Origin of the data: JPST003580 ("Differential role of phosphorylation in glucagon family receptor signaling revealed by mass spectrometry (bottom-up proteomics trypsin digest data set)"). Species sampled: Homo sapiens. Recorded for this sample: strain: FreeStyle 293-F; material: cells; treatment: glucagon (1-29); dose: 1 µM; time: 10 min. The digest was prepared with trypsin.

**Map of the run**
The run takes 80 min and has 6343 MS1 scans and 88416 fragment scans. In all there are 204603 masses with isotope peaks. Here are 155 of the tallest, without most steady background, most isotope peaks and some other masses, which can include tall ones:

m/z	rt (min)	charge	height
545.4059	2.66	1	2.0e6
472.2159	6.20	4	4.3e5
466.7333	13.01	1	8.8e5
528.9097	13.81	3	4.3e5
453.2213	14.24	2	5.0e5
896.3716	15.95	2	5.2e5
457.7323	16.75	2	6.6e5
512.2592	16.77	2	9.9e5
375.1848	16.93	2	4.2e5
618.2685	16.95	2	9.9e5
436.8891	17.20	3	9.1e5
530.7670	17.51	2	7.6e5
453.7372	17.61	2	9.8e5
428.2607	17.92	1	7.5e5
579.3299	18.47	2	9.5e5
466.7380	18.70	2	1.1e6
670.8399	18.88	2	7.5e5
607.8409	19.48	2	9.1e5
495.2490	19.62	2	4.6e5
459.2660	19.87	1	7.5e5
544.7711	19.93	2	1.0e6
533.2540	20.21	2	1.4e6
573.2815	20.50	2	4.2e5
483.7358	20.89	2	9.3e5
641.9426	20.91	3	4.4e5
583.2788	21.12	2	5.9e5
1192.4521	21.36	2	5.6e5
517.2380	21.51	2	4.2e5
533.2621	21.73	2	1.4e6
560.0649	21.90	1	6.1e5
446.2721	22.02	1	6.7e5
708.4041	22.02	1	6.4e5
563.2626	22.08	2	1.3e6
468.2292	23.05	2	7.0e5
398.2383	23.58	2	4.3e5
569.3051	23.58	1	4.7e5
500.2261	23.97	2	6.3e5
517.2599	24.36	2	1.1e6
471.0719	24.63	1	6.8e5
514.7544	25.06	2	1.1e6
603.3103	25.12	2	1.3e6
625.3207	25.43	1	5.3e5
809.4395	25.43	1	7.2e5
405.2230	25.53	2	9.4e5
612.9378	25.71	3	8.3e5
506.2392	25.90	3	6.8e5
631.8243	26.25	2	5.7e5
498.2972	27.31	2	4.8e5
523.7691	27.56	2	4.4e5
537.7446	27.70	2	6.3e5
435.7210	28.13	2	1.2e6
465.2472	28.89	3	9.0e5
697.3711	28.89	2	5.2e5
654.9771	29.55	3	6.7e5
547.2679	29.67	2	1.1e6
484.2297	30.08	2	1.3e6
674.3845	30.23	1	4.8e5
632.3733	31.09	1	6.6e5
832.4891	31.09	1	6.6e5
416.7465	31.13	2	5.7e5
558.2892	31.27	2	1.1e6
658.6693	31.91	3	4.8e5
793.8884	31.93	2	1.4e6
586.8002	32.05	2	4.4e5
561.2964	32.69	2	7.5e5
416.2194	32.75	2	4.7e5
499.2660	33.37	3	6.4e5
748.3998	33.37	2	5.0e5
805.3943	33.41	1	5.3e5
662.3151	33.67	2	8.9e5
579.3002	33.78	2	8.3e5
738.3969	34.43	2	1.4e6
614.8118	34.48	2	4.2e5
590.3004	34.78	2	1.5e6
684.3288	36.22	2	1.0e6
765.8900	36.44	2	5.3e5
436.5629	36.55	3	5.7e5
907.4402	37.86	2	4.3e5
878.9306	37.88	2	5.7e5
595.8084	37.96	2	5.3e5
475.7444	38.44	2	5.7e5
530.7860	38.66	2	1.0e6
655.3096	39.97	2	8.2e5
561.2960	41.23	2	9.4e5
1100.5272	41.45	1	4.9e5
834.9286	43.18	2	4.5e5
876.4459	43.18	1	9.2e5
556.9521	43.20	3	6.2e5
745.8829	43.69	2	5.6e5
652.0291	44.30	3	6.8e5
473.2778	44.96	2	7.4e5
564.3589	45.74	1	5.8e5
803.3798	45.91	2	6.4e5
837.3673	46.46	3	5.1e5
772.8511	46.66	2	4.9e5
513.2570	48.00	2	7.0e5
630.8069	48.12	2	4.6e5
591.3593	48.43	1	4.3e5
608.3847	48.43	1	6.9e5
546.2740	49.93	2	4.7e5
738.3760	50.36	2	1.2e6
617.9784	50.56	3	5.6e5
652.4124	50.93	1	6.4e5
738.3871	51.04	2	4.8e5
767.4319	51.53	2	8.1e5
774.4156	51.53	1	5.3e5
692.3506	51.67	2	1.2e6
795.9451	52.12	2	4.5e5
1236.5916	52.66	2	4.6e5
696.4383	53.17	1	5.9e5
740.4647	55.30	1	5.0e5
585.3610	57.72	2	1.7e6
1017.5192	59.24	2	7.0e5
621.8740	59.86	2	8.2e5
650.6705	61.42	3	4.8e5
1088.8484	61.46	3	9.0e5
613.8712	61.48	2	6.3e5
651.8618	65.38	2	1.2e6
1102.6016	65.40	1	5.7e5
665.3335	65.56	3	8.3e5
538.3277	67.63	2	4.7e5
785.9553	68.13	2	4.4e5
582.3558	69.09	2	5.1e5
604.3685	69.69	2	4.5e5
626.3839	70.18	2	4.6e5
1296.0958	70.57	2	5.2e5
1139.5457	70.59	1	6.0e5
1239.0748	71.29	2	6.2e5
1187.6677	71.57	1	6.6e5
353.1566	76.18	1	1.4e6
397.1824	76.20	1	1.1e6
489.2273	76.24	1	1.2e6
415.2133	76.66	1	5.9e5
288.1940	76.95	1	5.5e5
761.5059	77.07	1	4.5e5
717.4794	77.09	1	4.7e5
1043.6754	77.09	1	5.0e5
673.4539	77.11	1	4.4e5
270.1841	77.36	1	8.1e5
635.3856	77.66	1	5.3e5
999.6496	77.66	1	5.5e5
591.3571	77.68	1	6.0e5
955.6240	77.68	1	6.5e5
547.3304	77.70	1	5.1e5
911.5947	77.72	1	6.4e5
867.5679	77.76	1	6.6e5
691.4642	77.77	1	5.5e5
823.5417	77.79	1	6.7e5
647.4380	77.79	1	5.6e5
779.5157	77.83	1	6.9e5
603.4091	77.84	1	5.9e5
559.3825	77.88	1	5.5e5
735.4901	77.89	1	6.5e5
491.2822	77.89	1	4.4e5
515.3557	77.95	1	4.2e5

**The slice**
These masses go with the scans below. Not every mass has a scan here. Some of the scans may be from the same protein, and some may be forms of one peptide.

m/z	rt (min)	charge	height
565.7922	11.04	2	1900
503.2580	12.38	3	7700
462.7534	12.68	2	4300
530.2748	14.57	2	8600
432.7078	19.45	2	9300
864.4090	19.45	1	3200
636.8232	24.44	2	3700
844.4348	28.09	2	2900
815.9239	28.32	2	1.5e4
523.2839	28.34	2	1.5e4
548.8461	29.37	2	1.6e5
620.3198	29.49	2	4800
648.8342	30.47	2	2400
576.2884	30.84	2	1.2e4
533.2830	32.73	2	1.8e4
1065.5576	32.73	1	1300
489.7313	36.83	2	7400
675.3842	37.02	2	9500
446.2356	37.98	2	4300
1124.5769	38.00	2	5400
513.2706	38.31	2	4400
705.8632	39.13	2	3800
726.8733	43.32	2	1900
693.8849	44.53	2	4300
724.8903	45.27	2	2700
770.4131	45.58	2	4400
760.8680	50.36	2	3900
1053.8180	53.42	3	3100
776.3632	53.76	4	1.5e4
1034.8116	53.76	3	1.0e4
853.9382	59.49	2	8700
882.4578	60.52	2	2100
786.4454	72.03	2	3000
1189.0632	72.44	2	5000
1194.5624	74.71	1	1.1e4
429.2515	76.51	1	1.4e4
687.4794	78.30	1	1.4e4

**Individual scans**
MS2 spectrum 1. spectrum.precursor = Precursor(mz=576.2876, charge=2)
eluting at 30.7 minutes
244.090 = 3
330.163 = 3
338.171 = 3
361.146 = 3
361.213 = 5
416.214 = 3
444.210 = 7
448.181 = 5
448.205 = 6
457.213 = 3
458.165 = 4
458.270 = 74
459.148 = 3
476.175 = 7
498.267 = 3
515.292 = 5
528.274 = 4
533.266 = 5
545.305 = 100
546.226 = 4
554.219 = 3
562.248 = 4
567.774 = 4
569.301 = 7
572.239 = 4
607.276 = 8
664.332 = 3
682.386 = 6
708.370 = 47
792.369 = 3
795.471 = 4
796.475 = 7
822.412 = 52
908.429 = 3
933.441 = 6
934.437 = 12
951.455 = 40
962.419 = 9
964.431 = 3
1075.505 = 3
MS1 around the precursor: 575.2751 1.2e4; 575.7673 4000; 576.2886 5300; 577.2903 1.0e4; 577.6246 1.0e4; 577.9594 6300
Match: SLENYSPVSR
P(correct): 99%
Not ruled out: none
Peak annotations: b3 = 330.163; a4 = 416.214; b4 = 444.210; y4 = 458.270; y5-NH3 = 528.274; y5 = 545.305; precursor-NH3++ = 567.774; b5 = 607.276; y6 = 708.370; y7 = 822.412; y8-H2O = 933.441; y8-NH3 = 934.437; y8 = 951.455

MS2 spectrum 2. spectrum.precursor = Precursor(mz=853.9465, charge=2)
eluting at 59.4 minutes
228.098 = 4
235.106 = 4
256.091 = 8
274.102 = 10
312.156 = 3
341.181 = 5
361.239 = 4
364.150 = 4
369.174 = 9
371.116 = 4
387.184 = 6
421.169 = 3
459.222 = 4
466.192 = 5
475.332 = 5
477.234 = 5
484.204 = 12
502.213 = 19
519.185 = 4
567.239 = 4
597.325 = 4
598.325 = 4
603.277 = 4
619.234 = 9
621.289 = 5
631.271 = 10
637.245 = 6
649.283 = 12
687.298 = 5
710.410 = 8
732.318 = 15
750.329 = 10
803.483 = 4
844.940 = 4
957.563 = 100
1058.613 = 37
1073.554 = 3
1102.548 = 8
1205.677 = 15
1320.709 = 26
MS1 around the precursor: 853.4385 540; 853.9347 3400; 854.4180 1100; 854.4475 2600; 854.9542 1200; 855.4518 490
Match: DGTIDFTPGSELLITK
P(correct): 90%
Not ruled out: none
Peak annotations: b3-H2O = 256.091; b3 = 274.102; y3 = 361.239; internal-DFT = 364.150; b4-H2O = 369.174; b4 = 387.184; internal-TIDF = 477.234; b5-H2O = 484.204; b5 = 502.213; internal-PGSELL = 597.325; a6 = 621.289; b6-H2O = 631.271; b6 = 649.283; b7-H2O = 732.318; b7 = 750.329; y7 = 803.483; precursor-H2O++ = 844.940; y9 = 957.563; y10 = 1058.613; y11 = 1205.677; y12 = 1320.709

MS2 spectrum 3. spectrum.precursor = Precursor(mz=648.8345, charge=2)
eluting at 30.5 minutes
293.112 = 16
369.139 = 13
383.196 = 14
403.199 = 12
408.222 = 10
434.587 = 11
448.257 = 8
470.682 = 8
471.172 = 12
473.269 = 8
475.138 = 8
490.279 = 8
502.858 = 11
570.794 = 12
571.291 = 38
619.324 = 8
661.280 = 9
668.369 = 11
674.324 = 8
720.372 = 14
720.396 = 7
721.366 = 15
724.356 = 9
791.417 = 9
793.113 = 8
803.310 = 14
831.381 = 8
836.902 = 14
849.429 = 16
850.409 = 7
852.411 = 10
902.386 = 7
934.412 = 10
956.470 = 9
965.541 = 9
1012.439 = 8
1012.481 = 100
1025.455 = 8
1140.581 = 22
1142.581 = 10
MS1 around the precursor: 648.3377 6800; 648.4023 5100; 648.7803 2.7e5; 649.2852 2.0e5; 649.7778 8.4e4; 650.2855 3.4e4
Match: [+57.0215]-VKYETELAMR
P(correct): 85%
Not ruled out: none
Peak annotations: b3 = 448.257; y4 = 490.279; y9++ = 570.794; y5 = 619.324; y6 = 720.372; y7 = 849.429; y8 = 1012.481; y9 = 1140.581

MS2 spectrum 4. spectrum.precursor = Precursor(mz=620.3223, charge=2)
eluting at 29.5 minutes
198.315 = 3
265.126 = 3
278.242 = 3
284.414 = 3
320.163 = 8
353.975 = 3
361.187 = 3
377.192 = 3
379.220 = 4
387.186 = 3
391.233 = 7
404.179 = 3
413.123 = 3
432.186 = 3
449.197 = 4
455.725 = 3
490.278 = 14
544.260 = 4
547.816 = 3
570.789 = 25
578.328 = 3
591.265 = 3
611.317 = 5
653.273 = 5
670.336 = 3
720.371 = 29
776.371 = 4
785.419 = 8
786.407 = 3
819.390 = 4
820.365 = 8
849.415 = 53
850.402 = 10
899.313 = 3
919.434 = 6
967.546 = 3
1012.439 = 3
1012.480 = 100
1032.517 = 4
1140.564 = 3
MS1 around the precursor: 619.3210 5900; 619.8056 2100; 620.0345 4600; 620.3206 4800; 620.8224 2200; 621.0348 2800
Relative to scan 3, this peptide measures about 57.02 Da lighter. The peaks in common include that scan's y4, y6, y7, y8, y9 and y9++. Moved by the same mass: that scan's b3 to 391.233.
Match: VKYETELAMR
P(correct): 99%
Not ruled out: none
Peak annotations: y3 = 377.192; b3 = 391.233; y4 = 490.278; y9++ = 570.789; precursor-H2O++ = 611.317; y6 = 720.371; y7 = 849.415; y8 = 1012.480; y9 = 1140.564

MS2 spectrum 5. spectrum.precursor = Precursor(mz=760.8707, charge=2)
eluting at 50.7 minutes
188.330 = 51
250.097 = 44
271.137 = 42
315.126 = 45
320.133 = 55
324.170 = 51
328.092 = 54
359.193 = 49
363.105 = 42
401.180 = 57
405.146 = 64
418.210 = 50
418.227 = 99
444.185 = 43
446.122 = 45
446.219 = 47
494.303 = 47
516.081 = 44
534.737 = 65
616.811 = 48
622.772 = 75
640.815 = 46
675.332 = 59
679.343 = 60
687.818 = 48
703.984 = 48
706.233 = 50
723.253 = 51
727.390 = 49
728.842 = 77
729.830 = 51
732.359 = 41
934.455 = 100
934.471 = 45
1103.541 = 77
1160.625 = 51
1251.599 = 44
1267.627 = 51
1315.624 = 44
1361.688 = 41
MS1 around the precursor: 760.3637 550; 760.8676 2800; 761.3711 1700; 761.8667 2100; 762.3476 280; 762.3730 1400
Match: [+57.0215]-VNFPENGFLSPDK
P(correct): 40%
Not ruled out: none
Peak annotations: b2 = 271.137; y3 = 359.193; b3-NH3 = 401.180; b3 = 418.210; y10 = 1103.541

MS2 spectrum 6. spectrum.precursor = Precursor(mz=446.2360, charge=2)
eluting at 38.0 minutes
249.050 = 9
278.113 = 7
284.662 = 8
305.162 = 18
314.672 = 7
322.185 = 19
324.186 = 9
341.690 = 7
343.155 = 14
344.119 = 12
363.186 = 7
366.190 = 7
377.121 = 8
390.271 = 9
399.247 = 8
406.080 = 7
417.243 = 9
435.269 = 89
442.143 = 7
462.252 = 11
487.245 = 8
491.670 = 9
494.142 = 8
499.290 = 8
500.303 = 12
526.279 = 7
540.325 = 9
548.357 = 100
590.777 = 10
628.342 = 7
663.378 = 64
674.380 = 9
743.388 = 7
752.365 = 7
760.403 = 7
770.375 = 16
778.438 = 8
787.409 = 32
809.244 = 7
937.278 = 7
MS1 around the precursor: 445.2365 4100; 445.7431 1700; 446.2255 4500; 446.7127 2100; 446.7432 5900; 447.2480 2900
Match: NNDLLFR
P(correct): 95%
Not ruled out: none
Peak annotations: y2-NH3 = 305.162; y2 = 322.185; b3 = 344.119; y3 = 435.269; y4 = 548.357; y5 = 663.378

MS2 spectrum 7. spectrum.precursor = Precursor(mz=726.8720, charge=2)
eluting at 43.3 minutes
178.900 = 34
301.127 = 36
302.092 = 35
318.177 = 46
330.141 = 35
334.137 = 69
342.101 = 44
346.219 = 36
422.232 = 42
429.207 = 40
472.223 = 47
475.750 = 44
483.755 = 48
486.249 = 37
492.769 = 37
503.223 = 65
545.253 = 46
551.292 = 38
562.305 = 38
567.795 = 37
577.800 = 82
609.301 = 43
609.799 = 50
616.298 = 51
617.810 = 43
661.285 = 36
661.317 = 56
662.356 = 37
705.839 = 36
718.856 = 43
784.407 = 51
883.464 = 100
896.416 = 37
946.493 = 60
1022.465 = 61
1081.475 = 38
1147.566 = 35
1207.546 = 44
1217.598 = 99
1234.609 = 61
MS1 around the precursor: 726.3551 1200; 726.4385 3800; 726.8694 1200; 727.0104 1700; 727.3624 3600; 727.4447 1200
Match: LLHYAGEVTYSVT
P(correct): 60%
Not ruled out: none
Peak annotations: b3-H2O = 346.219; b9-H2O++ = 483.755; b9++ = 492.769; b11++ = 617.810; y12-H2O++ = 661.317; b7 = 784.407; b8 = 883.464; b10 = 1147.566; b11 = 1234.609

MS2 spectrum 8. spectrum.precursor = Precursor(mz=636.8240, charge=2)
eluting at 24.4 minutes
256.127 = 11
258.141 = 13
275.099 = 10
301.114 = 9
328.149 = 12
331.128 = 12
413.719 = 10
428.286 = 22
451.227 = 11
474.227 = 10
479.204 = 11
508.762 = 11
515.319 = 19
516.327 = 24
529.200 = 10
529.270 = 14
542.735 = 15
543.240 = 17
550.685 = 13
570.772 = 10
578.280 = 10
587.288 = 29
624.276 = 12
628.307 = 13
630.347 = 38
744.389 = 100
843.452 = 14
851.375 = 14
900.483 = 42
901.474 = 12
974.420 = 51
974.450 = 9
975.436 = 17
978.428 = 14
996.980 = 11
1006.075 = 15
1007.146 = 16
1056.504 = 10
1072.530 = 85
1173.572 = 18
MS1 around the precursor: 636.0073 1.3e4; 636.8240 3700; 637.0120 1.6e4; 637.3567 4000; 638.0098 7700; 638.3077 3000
Match: VTGDGVNDSPALK
P(correct): 99%
Not ruled out: none
Peak annotations: internal-SPA = 256.127; b3 = 258.141; internal-TGDG = 331.128; y8-NH3++ = 413.719; y4 = 428.286; y5 = 515.319; b6 = 529.270; y12-H2O++ = 578.280; y12++ = 587.288; precursor-NH3++ = 628.307; y6 = 630.347; y7 = 744.389; y8 = 843.452; y9 = 900.483; y11 = 1072.530; y12 = 1173.572

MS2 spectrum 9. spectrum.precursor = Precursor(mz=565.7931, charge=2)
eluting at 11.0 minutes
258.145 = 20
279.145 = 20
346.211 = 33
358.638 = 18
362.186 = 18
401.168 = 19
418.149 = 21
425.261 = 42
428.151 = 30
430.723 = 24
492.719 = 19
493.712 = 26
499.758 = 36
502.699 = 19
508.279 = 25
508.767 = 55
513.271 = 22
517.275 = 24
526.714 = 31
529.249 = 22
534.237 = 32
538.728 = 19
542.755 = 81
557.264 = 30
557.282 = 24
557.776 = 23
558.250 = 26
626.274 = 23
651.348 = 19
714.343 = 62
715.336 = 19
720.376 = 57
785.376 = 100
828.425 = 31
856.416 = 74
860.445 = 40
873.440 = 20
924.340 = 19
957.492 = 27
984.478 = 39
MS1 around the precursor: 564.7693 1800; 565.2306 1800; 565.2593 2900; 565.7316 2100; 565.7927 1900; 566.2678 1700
Match: QQKAEAEAQK
P(correct): 85%
Not ruled out: none
Peak annotations: y2-NH3 = 258.145; y3 = 346.211; internal-AEAE = 401.168; precursor-NH3++ = 557.282; b7 = 785.376; a8 = 828.425; b8 = 856.416; b9 = 984.478

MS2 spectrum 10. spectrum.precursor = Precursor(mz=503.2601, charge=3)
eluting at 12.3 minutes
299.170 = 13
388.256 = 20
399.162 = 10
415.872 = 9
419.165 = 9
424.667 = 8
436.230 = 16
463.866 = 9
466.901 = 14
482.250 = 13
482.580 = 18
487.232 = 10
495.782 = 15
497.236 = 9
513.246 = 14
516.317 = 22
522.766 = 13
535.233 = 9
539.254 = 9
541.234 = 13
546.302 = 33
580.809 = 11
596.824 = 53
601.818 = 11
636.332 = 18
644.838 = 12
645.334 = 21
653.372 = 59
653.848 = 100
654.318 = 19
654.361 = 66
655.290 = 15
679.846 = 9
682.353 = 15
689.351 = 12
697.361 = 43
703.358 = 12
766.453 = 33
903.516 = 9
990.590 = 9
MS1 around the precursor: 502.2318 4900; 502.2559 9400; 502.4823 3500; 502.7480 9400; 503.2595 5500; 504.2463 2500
Match: no reliable match

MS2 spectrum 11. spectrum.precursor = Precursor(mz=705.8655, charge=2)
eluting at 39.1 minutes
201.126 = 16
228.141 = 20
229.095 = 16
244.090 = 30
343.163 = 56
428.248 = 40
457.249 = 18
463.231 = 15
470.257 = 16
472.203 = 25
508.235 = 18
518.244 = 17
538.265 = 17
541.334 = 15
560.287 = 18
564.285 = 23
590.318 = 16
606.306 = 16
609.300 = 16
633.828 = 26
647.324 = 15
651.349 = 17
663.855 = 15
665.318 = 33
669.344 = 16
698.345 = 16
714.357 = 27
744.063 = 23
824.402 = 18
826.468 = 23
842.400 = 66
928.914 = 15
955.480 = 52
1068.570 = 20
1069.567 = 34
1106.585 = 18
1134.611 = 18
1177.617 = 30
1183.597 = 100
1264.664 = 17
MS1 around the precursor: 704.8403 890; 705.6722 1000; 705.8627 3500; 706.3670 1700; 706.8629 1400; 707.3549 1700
Match: VQDLIEGHLTASQ
P(correct): 99%
Not ruled out: none
Peak annotations: b3 = 343.163; y12-H2O++ = 647.324; y8 = 842.400; y9 = 955.480; y10 = 1068.570; b10 = 1106.585; b11 = 1177.617; y11 = 1183.597; b12 = 1264.664

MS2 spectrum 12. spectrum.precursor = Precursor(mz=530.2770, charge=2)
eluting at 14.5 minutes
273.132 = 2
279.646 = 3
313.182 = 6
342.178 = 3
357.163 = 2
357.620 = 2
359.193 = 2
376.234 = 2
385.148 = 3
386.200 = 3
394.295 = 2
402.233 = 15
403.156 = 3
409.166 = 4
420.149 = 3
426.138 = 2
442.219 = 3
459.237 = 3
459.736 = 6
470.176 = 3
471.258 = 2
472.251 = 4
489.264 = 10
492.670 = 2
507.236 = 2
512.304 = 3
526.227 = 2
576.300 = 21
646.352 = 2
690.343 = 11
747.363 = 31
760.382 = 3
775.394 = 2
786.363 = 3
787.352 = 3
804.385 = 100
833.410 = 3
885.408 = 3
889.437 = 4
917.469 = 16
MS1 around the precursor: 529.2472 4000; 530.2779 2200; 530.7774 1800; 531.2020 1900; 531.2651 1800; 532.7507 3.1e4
Match: AALGGNSSPSAK
P(correct): 99%
Not ruled out: none
Peak annotations: y6-H2O++ = 279.646; internal-LGGN = 342.178; y4 = 402.233; y10++ = 459.237; y5-H2O = 471.258; y5 = 489.264; y6 = 576.300; y7 = 690.343; y8 = 747.363; y9-NH3 = 787.352; y9 = 804.385; y10 = 917.469

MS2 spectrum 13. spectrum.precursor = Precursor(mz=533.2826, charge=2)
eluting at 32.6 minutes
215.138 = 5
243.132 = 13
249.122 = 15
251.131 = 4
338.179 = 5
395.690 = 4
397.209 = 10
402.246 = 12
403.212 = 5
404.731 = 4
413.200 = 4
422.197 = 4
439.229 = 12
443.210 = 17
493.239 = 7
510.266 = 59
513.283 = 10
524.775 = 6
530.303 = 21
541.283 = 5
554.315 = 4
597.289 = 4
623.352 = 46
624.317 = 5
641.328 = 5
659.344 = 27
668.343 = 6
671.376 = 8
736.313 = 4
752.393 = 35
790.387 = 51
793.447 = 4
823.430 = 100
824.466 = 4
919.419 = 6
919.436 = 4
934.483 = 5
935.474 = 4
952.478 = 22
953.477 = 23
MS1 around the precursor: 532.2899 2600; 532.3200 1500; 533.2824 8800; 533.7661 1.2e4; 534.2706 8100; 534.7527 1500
Match: LEAEIATYR
P(correct): 99%
Not ruled out: none
Peak annotations: a2 = 215.138; b2 = 243.132; y2 = 338.179; y7-H2O++ = 403.212; y3-NH3 = 422.197; y3 = 439.229; b4 = 443.210; y4-NH3 = 493.239; y4 = 510.266; precursor-NH3++ = 524.775; y5 = 623.352; y6 = 752.393; y7 = 823.430; y8 = 952.478; y8 isotope = 953.477
Looks chimeric with: FEMEQNLR (2+), giving y3 = 402.246; y4 = 530.303; y5 = 659.344; y6 = 790.387

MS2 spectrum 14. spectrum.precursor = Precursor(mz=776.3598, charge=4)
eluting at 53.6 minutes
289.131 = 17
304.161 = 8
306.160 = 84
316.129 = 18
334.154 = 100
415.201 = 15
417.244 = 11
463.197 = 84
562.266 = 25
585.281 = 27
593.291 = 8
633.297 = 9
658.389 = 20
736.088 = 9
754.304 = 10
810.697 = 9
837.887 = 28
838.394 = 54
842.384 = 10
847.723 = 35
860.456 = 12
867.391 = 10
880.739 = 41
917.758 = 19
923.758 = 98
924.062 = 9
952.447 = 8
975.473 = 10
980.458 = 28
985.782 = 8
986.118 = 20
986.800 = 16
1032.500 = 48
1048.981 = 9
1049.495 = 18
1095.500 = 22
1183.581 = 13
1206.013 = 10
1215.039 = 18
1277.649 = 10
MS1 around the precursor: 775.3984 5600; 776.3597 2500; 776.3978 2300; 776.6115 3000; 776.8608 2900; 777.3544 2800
Match: FWEVISDEHGIDPTGSYHGDSDLQLER
P(correct): 99%
Not ruled out: none
Peak annotations: y2 = 304.161; a2 = 306.160; internal-WE = 316.129; b2 = 334.154; y3 = 417.244; b3 = 463.197; b4 = 562.266; y10++ = 585.281; y5 = 658.389; y15++ = 837.887; y15++ isotope = 838.394; b15++ = 842.384; y23+++ = 847.723; y7 = 860.456; y24+++ = 880.739; y25+++ = 923.758; y8 = 975.473; y18++ = 980.458; y26+++ = 985.782; y26+++ isotope = 986.118; y9 = 1032.500; y19++ = 1048.981; y22-NH3++ = 1206.013

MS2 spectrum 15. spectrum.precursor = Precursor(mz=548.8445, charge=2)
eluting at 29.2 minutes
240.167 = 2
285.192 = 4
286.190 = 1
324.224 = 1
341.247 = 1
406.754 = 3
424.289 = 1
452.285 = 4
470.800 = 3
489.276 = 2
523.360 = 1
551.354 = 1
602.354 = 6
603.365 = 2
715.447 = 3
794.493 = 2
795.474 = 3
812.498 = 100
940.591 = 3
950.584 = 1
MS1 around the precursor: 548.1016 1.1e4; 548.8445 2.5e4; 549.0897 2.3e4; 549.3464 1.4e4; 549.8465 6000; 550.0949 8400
Match: VGKPKVNLNK
P(correct): 40%
Not ruled out: VGKKPVNLNK (25%)
These differ by one swap of neighbours.
Peak annotations, assuming the first: b3 = 285.192; y7++ = 406.754; y8++ = 470.800; y6 = 715.447; y7-NH3 = 795.474; y7 = 812.498; y8 = 940.591; b9 = 950.584

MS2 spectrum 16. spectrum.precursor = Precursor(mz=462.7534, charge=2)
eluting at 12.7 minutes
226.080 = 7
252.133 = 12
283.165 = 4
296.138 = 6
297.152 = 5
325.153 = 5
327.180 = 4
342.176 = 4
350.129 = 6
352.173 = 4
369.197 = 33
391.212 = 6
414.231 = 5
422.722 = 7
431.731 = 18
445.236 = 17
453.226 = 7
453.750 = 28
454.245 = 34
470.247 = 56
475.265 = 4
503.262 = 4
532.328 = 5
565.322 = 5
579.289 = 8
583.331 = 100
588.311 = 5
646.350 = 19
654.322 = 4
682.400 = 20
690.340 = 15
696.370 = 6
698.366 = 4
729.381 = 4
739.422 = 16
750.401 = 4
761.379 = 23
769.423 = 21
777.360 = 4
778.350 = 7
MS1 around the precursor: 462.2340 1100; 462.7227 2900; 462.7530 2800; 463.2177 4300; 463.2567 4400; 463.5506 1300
Match: [+57.0215]-QGVLTHGR
P(correct): 85%
Not ruled out: none
Peak annotations: b2-NH3 = 226.080; y5-H2O++ = 283.165; internal-THG = 296.138; b3-NH3 = 325.153; b3 = 342.176; y3-NH3 = 352.173; y3 = 369.197; precursor-H2O++ = 453.750; precursor-NH3++ = 454.245; y4 = 470.247; y5-H2O = 565.322; y5 = 583.331; y6 = 682.400; y7 = 739.422

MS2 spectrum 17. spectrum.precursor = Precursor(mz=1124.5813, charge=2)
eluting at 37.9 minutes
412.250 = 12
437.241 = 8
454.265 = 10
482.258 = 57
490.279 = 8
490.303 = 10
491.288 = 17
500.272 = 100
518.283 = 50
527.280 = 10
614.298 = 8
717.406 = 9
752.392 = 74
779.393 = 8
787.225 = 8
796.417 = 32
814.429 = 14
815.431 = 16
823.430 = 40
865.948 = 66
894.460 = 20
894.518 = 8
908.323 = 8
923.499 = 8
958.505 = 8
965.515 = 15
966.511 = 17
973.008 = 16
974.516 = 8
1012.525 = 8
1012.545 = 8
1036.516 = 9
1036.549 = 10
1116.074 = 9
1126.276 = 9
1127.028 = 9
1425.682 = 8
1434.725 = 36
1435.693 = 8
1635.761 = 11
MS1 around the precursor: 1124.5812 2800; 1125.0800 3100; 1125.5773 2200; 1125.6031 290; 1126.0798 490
Match: TTTTLPQAPTEAAAAAPQDPAPK
P(correct): 99%
Not ruled out: none
Peak annotations: y4 = 412.250; b5-H2O = 500.272; b5 = 518.283; y5 = 527.280; y7 = 752.392; b8-H2O = 796.417; b8 = 814.429; y8 = 823.430; y18++ = 865.948; y9 = 894.460; y10 = 965.515; y10 isotope = 966.511; y20++ = 973.008; b10 = 1012.525; y11 = 1036.549; precursor-NH3++ = 1116.074; y15 = 1434.725

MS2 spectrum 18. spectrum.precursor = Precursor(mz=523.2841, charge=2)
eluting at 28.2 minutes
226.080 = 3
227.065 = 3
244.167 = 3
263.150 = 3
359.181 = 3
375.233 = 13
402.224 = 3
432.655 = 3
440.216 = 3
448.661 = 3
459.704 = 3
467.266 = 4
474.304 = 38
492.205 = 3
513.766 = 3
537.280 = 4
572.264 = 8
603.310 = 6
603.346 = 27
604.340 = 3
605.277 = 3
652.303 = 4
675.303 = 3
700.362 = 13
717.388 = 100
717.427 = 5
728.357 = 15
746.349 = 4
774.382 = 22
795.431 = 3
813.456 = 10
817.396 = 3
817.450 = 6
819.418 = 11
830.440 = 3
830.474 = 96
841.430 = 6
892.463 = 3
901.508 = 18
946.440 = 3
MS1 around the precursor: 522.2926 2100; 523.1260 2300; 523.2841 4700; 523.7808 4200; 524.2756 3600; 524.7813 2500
Match: SQLENQKAK
P(correct): 45%
Not ruled out: SQLNEQKAK (20%)
These differ by one swap of neighbours.
Peak annotations, assuming the first: b4-H2O = 440.216; y4 = 474.304; b5 = 572.264; y6-NH3 = 700.362; y6 = 717.388; y7-NH3 = 813.456; y7 = 830.474

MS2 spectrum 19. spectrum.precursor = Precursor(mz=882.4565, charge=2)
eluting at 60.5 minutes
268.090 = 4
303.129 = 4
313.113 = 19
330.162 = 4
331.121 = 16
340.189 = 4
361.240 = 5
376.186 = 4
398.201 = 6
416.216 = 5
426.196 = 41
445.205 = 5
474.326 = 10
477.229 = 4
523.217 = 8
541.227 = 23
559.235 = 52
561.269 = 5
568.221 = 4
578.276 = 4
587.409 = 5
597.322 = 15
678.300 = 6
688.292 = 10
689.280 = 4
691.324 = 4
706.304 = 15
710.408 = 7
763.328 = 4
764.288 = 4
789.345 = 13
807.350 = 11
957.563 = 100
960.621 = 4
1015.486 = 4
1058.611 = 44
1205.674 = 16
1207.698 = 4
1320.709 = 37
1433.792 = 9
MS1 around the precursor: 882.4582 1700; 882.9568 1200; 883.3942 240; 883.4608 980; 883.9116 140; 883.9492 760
Relative to scan 2, the neutral mass is about 57.02 Da heavier. Shared peaks include scan 2's y3, y9, y10, y11 and y12. Shifted by that mass: that scan's b3 to 331.121, b5 to 559.235, b6 to 706.304, b7 to 807.350.
Match: [+57.0215]-DGTIDFTPGSELLITK
P(correct): 65%
Not ruled out: D[+57.0215]GTIDFTPGSELLITK (5%)
The fragments leave the site open.
Peak annotations, assuming the first: a3 = 303.129; b3-H2O = 313.113; b3 = 331.121; y3 = 361.240; internal-IDF = 376.186; b4-H2O = 426.196; y4 = 474.326; b5-H2O = 541.227; b5 = 559.235; y5 = 587.409; internal-PGSELL = 597.322; b6-H2O = 688.292; b6 = 706.304; b7-H2O = 789.345; b7 = 807.350; y9 = 957.563; y10 = 1058.611; y11 = 1205.674; y12 = 1320.709; y13 = 1433.792

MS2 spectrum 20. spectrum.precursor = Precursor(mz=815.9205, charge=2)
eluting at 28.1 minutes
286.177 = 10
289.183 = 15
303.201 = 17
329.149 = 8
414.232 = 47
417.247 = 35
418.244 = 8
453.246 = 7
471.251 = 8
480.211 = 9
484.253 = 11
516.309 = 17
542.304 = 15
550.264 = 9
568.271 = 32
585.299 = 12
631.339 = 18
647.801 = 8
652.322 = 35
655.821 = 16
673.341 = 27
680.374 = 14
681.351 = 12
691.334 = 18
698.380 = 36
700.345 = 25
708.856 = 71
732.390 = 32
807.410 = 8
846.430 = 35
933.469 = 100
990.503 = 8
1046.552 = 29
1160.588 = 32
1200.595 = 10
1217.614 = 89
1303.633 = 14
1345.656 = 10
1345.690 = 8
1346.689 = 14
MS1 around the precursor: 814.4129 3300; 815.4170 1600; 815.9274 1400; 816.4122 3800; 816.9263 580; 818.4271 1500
Match: TIAQGNLSNTDVQAAK
P(correct): 99%
Not ruled out: none
Peak annotations: b3 = 286.177; y3 = 289.183; b4 = 414.232; y4 = 417.247; b5-H2O = 453.246; b5 = 471.251; y5 = 516.309; b6-NH3 = 568.271; b6 = 585.299; y6 = 631.339; y13++ = 673.341; b7-H2O = 680.374; b7-NH3 = 681.351; b7 = 698.380; y14-NH3++ = 700.345; y14++ = 708.856; y7 = 732.390; precursor-NH3++ = 807.410; y8 = 846.430; y9 = 933.469; y10 = 1046.552; y11 = 1160.588; y12-NH3 = 1200.595; y12 = 1217.614; y13 = 1345.656

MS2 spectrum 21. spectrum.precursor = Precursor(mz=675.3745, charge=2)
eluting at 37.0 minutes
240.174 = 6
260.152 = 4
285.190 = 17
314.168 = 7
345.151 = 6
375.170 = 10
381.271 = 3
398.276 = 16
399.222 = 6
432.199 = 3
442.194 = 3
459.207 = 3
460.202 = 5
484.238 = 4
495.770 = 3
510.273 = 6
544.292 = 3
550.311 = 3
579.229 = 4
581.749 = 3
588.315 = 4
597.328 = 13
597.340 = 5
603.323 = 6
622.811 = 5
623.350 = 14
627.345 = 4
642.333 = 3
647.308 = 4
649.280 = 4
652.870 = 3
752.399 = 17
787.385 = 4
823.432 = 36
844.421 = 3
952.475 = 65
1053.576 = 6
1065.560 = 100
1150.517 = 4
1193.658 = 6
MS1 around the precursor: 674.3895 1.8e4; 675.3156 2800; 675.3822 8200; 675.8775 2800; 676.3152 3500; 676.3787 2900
Relative to scan 13, this peptide measures about 284.18 Da heavier. The peaks in common include scan 13's y4, y5, y6, y7 and y8.
Match: [+57.0215]-VKLEAEIATYR
P(correct): 85%
Not ruled out: none
Peak annotations: b2 = 285.190; b3 = 398.276; y4 = 510.273; b10++ = 588.315; y10++ = 597.328; y5 = 623.350; y6 = 752.399; y7 = 823.432; y8 = 952.475; y9 = 1065.560; y10 = 1193.658

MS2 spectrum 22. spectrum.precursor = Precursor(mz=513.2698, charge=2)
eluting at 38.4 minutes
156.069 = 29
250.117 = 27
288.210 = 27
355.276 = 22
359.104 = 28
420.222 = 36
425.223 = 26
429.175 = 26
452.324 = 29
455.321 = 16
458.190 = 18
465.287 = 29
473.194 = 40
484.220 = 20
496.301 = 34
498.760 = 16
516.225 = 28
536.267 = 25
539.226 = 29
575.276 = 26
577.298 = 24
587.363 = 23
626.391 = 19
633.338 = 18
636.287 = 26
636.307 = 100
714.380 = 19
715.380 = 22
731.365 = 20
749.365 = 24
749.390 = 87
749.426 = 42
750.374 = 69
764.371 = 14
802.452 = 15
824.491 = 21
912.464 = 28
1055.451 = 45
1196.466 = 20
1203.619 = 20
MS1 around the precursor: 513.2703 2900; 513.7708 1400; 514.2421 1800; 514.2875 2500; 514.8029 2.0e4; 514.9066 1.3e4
Match: LYISEC[+57.0215]LK
P(correct): 98%
Not ruled out: none
Peak annotations: y3 = 420.222; y5 = 636.307; y6-H2O = 731.365; y6 = 749.390; y7 = 912.464

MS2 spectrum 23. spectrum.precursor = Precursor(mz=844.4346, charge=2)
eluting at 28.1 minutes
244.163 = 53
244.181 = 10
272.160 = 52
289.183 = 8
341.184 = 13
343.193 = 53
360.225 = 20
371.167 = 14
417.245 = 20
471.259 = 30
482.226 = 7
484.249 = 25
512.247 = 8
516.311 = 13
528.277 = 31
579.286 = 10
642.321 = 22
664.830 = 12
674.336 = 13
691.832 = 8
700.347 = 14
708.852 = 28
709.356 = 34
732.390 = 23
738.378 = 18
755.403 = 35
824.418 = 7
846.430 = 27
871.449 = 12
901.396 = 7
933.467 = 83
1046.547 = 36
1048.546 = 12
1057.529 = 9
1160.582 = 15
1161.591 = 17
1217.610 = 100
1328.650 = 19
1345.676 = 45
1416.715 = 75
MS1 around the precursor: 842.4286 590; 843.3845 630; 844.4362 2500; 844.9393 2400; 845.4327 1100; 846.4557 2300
Compared with scan 20, the neutral mass is about 57.03 Da heavier. Shared peaks include scan 20's y7, y8, y9, y10, y11, y12, y13 and y14++. Moved by the same mass: that scan's b4 to 471.259, b5 to 528.277, b6 to 642.321, b7 to 755.403.
Match: [+57.0215]-TIAQGNLSNTDVQAAK
P(correct): 60%
Not ruled out: none
Peak annotations: a2 = 244.163; b2 = 272.160; y3 = 289.183; b3 = 343.193; internal-AQGN = 371.167; y4 = 417.245; b4 = 471.259; y5 = 516.311; b5 = 528.277; b6 = 642.321; y13-NH3++ = 664.830; y14-NH3++ = 700.347; y14++ = 708.852; y14++ isotope = 709.356; y7 = 732.390; b7-NH3 = 738.378; b7 = 755.403; b8-H2O = 824.418; y8 = 846.430; y9 = 933.467; y10 = 1046.547; b10 = 1057.529; y11 = 1160.582; y11 isotope = 1161.591; y12 = 1217.610; y13-NH3 = 1328.650; y13 = 1345.676; y14 = 1416.715

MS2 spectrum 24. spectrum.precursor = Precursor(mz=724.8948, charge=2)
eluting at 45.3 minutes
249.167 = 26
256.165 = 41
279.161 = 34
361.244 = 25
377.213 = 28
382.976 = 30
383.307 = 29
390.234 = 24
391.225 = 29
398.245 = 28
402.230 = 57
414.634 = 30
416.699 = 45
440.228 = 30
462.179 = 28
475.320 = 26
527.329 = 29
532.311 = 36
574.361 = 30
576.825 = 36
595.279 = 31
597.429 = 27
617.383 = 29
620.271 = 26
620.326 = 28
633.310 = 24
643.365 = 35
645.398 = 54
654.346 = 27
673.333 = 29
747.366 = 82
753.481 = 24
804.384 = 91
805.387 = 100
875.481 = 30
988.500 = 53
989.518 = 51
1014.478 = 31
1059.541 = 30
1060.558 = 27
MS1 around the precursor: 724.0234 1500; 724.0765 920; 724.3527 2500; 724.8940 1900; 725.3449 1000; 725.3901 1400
Compared with scan 12, the neutral mass is about 389.24 Da heavier. The peaks in common include that scan's y4, y8 and y9.
Match: YLLAALGGNSSPSAK
P(correct): 99%
Not ruled out: none
Peak annotations: internal-LAA = 256.165; b3 = 390.234; y4 = 402.230; b5 = 532.311; y14++ = 643.365; b6 = 645.398; y8 = 747.366; y9 = 804.384; y11 = 988.500; y12 = 1059.541

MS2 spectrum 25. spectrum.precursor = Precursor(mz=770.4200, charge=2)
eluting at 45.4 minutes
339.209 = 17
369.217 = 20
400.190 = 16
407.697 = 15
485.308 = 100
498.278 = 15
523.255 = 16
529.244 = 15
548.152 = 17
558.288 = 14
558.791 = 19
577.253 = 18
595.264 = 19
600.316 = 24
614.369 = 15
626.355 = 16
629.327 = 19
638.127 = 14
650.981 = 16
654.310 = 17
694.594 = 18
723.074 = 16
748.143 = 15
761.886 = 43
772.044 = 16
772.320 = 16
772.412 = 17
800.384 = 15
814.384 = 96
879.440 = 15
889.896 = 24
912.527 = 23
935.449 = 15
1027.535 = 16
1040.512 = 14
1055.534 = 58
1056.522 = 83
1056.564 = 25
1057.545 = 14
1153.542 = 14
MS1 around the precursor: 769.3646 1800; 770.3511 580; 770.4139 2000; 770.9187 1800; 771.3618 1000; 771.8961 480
Match: none found

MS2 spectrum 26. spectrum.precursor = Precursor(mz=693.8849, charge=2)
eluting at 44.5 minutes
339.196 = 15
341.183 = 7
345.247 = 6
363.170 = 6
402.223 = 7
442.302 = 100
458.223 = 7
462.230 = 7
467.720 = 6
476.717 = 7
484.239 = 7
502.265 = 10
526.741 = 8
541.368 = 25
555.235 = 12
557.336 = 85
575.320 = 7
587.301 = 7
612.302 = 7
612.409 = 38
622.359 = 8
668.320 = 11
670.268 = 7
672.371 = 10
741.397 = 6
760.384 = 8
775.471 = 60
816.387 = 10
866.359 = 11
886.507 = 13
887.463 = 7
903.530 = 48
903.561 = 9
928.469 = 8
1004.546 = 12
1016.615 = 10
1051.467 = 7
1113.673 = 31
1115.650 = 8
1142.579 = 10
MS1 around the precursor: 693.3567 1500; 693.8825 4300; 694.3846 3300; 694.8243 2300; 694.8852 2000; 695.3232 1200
Match: GSEPIQYAVPVVK
P(correct): 99%
Not ruled out: none
Peak annotations: y3 = 345.247; y4 = 442.302; b5 = 484.239; internal-PIQY = 502.265; y5 = 541.368; y10++ = 557.336; b6 = 612.302; y6 = 612.409; internal-PIQYAV = 672.371; y7 = 775.471; y8-NH3 = 886.507; y8 = 903.530; y9 = 1016.615; y10 = 1113.673

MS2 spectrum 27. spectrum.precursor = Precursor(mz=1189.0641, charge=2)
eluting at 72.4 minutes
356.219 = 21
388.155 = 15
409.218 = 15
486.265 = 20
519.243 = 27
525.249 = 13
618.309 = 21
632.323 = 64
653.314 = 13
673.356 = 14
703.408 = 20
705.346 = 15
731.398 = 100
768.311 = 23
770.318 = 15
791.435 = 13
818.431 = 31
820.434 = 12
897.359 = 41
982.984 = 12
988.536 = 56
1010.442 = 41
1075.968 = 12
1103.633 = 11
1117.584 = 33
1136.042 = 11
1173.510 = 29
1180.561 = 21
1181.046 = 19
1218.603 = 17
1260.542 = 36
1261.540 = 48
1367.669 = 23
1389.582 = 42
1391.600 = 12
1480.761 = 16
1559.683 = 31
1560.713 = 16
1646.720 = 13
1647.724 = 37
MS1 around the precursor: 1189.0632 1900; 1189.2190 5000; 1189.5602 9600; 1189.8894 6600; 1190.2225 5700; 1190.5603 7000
Match: IIEEFVSGLESYIEDEDSFR
P(correct): 99%
Not ruled out: none
Peak annotations: b3 = 356.219; y3 = 409.218; internal-IEEF = 519.243; b5 = 632.323; a6 = 703.408; b6 = 731.398; y6 = 768.311; b7 = 818.431; y7 = 897.359; b9 = 988.536; y8 = 1010.442; y18++ = 1075.968; b10 = 1117.584; y9 = 1173.510; y10 = 1260.542; y10 isotope = 1261.540; b12 = 1367.669; y11 = 1389.582; b13 = 1480.761; y13 = 1559.683; y14 = 1646.720

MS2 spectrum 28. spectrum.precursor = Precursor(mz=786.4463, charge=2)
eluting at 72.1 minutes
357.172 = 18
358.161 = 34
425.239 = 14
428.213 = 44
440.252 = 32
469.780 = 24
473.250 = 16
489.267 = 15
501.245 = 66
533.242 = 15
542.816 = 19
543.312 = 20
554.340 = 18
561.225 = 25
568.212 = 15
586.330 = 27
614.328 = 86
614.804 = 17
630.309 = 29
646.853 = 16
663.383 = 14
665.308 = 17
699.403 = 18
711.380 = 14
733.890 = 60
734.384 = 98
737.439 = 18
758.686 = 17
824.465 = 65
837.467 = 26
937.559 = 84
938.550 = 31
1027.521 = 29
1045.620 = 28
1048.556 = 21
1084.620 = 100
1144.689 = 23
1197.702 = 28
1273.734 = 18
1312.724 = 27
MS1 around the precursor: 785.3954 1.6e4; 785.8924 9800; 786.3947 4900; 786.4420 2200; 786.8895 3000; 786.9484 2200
Match: TVHYLPILFIDQL
P(correct): 99%
Not ruled out: none
Peak annotations: y3-H2O = 357.172; y3-NH3 = 358.161; a4 = 473.250; internal-LFID = 489.267; b4 = 501.245; b9++ = 542.816; a5 = 586.330; b5 = 614.328; internal-PILFID = 699.403; b6 = 711.380; b7 = 824.465; b8 = 937.559; b9 = 1084.620; b10 = 1197.702; b11 = 1312.724

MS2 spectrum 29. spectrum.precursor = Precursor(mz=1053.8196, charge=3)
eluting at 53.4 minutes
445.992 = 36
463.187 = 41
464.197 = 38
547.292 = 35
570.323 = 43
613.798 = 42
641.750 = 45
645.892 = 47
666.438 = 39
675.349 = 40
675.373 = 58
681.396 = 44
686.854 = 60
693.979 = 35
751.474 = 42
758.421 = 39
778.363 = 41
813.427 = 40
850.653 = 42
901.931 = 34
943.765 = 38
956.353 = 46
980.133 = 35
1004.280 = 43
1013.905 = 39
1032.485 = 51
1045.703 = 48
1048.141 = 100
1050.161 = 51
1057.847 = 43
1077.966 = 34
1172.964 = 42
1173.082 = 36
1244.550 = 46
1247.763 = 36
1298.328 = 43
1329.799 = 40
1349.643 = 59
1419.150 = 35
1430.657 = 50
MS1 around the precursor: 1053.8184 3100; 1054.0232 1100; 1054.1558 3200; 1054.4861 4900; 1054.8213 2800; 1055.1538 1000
Match: FWEVISDEHGIDPTGSYH[+57.0215]GDSDLQLER
P(correct): 20%
Not ruled out: FWEVISDEH[+57.0215]GIDPTGSYHGDSDLQLER (10%)
The fragments leave the site open.
Peak annotations, assuming the first: y10++ = 613.798; b5 = 675.349; y9 = 1032.485; precursor-NH3+++ = 1048.141

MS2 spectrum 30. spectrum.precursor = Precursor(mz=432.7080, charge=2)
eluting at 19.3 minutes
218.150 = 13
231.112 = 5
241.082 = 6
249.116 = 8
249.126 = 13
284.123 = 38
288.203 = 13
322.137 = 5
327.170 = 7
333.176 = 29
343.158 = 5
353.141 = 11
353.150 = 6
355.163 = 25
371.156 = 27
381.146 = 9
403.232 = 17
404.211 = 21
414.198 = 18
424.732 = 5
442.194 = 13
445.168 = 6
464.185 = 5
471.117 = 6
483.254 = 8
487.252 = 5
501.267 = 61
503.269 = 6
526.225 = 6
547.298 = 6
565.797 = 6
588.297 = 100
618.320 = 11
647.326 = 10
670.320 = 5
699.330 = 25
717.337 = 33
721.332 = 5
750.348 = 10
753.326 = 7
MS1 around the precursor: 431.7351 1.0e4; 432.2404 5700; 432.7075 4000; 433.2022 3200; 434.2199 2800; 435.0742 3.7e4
Match: FESPADAK
P(correct): 99%
Not ruled out: none
Peak annotations: y2 = 218.150; a2 = 249.126; internal-PAD = 284.123; y3 = 333.176; internal-SPAD = 371.156; y4 = 404.211; y5-H2O = 483.254; y5 = 501.267; y6 = 588.297; y7-H2O = 699.330; y7 = 717.337

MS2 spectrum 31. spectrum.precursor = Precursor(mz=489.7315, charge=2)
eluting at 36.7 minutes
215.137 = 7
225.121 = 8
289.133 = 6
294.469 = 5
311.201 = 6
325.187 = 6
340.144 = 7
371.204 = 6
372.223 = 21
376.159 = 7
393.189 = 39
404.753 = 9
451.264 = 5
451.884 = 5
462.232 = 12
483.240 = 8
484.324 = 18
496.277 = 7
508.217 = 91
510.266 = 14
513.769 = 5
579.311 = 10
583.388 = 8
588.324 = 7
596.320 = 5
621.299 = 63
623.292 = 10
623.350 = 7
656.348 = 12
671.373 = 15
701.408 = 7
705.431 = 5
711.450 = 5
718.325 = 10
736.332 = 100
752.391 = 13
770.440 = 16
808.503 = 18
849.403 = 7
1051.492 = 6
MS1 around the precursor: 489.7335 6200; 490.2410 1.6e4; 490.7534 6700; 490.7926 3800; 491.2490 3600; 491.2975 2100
Match: EIDLDSMR
P(correct): 99%
Not ruled out: none
Peak annotations: a2 = 215.137; b2-H2O = 225.121; y2-NH3 = 289.133; b3-H2O = 340.144; y3-NH3 = 376.159; y3 = 393.189; y4 = 508.217; y5 = 621.299; y6-H2O = 718.325; y6 = 736.332; y7 = 849.403

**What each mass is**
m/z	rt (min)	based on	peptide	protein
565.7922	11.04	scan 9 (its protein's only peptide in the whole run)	QQKAEAEAQK	RALYL (rests on one peptide)
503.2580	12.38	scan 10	unknown	-
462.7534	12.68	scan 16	[+57.0215]-QGVLTHGR	RPS6
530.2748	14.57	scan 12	AALGGNSSPSAK	RPLP2
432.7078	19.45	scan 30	FESPADAK	RBMX (or a close relative)
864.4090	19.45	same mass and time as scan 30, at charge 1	FESPADAK	RBMX (or a close relative)
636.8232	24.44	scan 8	VTGDGVNDSPALK	ATP1A1 (or a close relative)
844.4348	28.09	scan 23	[+57.0215]-TIAQGNLSNTDVQAAK (uncertain)	UQCRC2, if the peptide is right
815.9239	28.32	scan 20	TIAQGNLSNTDVQAAK	UQCRC2
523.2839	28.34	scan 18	SQLENQKAK (only a guess)	ANKRD30B, if the peptide is right
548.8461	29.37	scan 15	VGKPKVNLNK (only a guess)	-
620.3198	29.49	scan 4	VKYETELAMR	KRT18 (or a close relative)
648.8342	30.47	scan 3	[+57.0215]-VKYETELAMR	KRT18 (or a close relative)
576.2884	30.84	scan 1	SLENYSPVSR	UQCRC2
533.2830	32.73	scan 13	LEAEIATYR	KRT18 (or a close relative)
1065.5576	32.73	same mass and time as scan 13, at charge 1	LEAEIATYR	KRT18 (or a close relative)
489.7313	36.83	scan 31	EIDLDSMR	KRT18 (or a close relative)
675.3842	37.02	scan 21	[+57.0215]-VKLEAEIATYR	KRT18 (or a close relative)
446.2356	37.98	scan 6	NNDLLFR	MYO1C (or a close relative)
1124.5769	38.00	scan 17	TTTTLPQAPTEAAAAAPQDPAPK	YBX3
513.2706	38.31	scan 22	LYISEC[+57.0215]LK	ARPC3
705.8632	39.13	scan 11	VQDLIEGHLTASQ	GEMIN6
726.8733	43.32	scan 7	LLHYAGEVTYSVT (uncertain)	MYO1C, if the peptide is right
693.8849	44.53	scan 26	GSEPIQYAVPVVK	MYO1C
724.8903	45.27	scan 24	YLLAALGGNSSPSAK	RPLP2
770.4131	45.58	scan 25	unknown	-
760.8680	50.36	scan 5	[+57.0215]-VNFPENGFLSPDK (only a guess)	DNAJA1, if the peptide is right
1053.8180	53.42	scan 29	FWEVISDEHGIDPTGSYH[+57.0215]GDSDLQLER (only a guess)	TUBB2B (or a close relative), if the peptide is right
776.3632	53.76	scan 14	FWEVISDEHGIDPTGSYHGDSDLQLER	TUBB2B (or a close relative)
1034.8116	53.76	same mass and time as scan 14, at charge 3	FWEVISDEHGIDPTGSYHGDSDLQLER	TUBB2B (or a close relative)
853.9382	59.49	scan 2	DGTIDFTPGSELLITK	MYO1C
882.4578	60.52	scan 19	[+57.0215]-DGTIDFTPGSELLITK (uncertain)	MYO1C, if the peptide is right
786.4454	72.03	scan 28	TVHYLPILFIDQL	CLPTM1L
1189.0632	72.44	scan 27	IIEEFVSGLESYIEDEDSFR	FANCD2
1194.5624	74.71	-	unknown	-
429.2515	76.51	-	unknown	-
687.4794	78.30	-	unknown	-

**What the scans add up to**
- Scans 1 and 20: 2 peptides of Cytochrome b-c1 complex subunit 2, mitochondrial (UQCRC2, P22695). These scans cover residues 51-60 and 360-375 of its 453 residues. Scan 23 may belong here too.
- Scans 2, 6 and 26: 3 peptides of Unconventional myosin-Ic (MYO1C, O00159). These scans cover residues 562-568, 915-927 and 1032-1047 of its 1063 residues. 1 of the peptides could also come from a close relative. Scans 7 and 19 may belong here too.
- Scans 3, 4, 13, 21 and 31: 4 peptides of Keratin, type I cytoskeletal 18 (KRT18, P05783). These scans cover residues 166-175, 307-314 and 371-381 of its 430 residues.
- Scans 12 and 24: 2 peptides of Large ribosomal subunit protein P2 (RPLP2, P05387). These scans cover residues 7-21 of its 115 residues.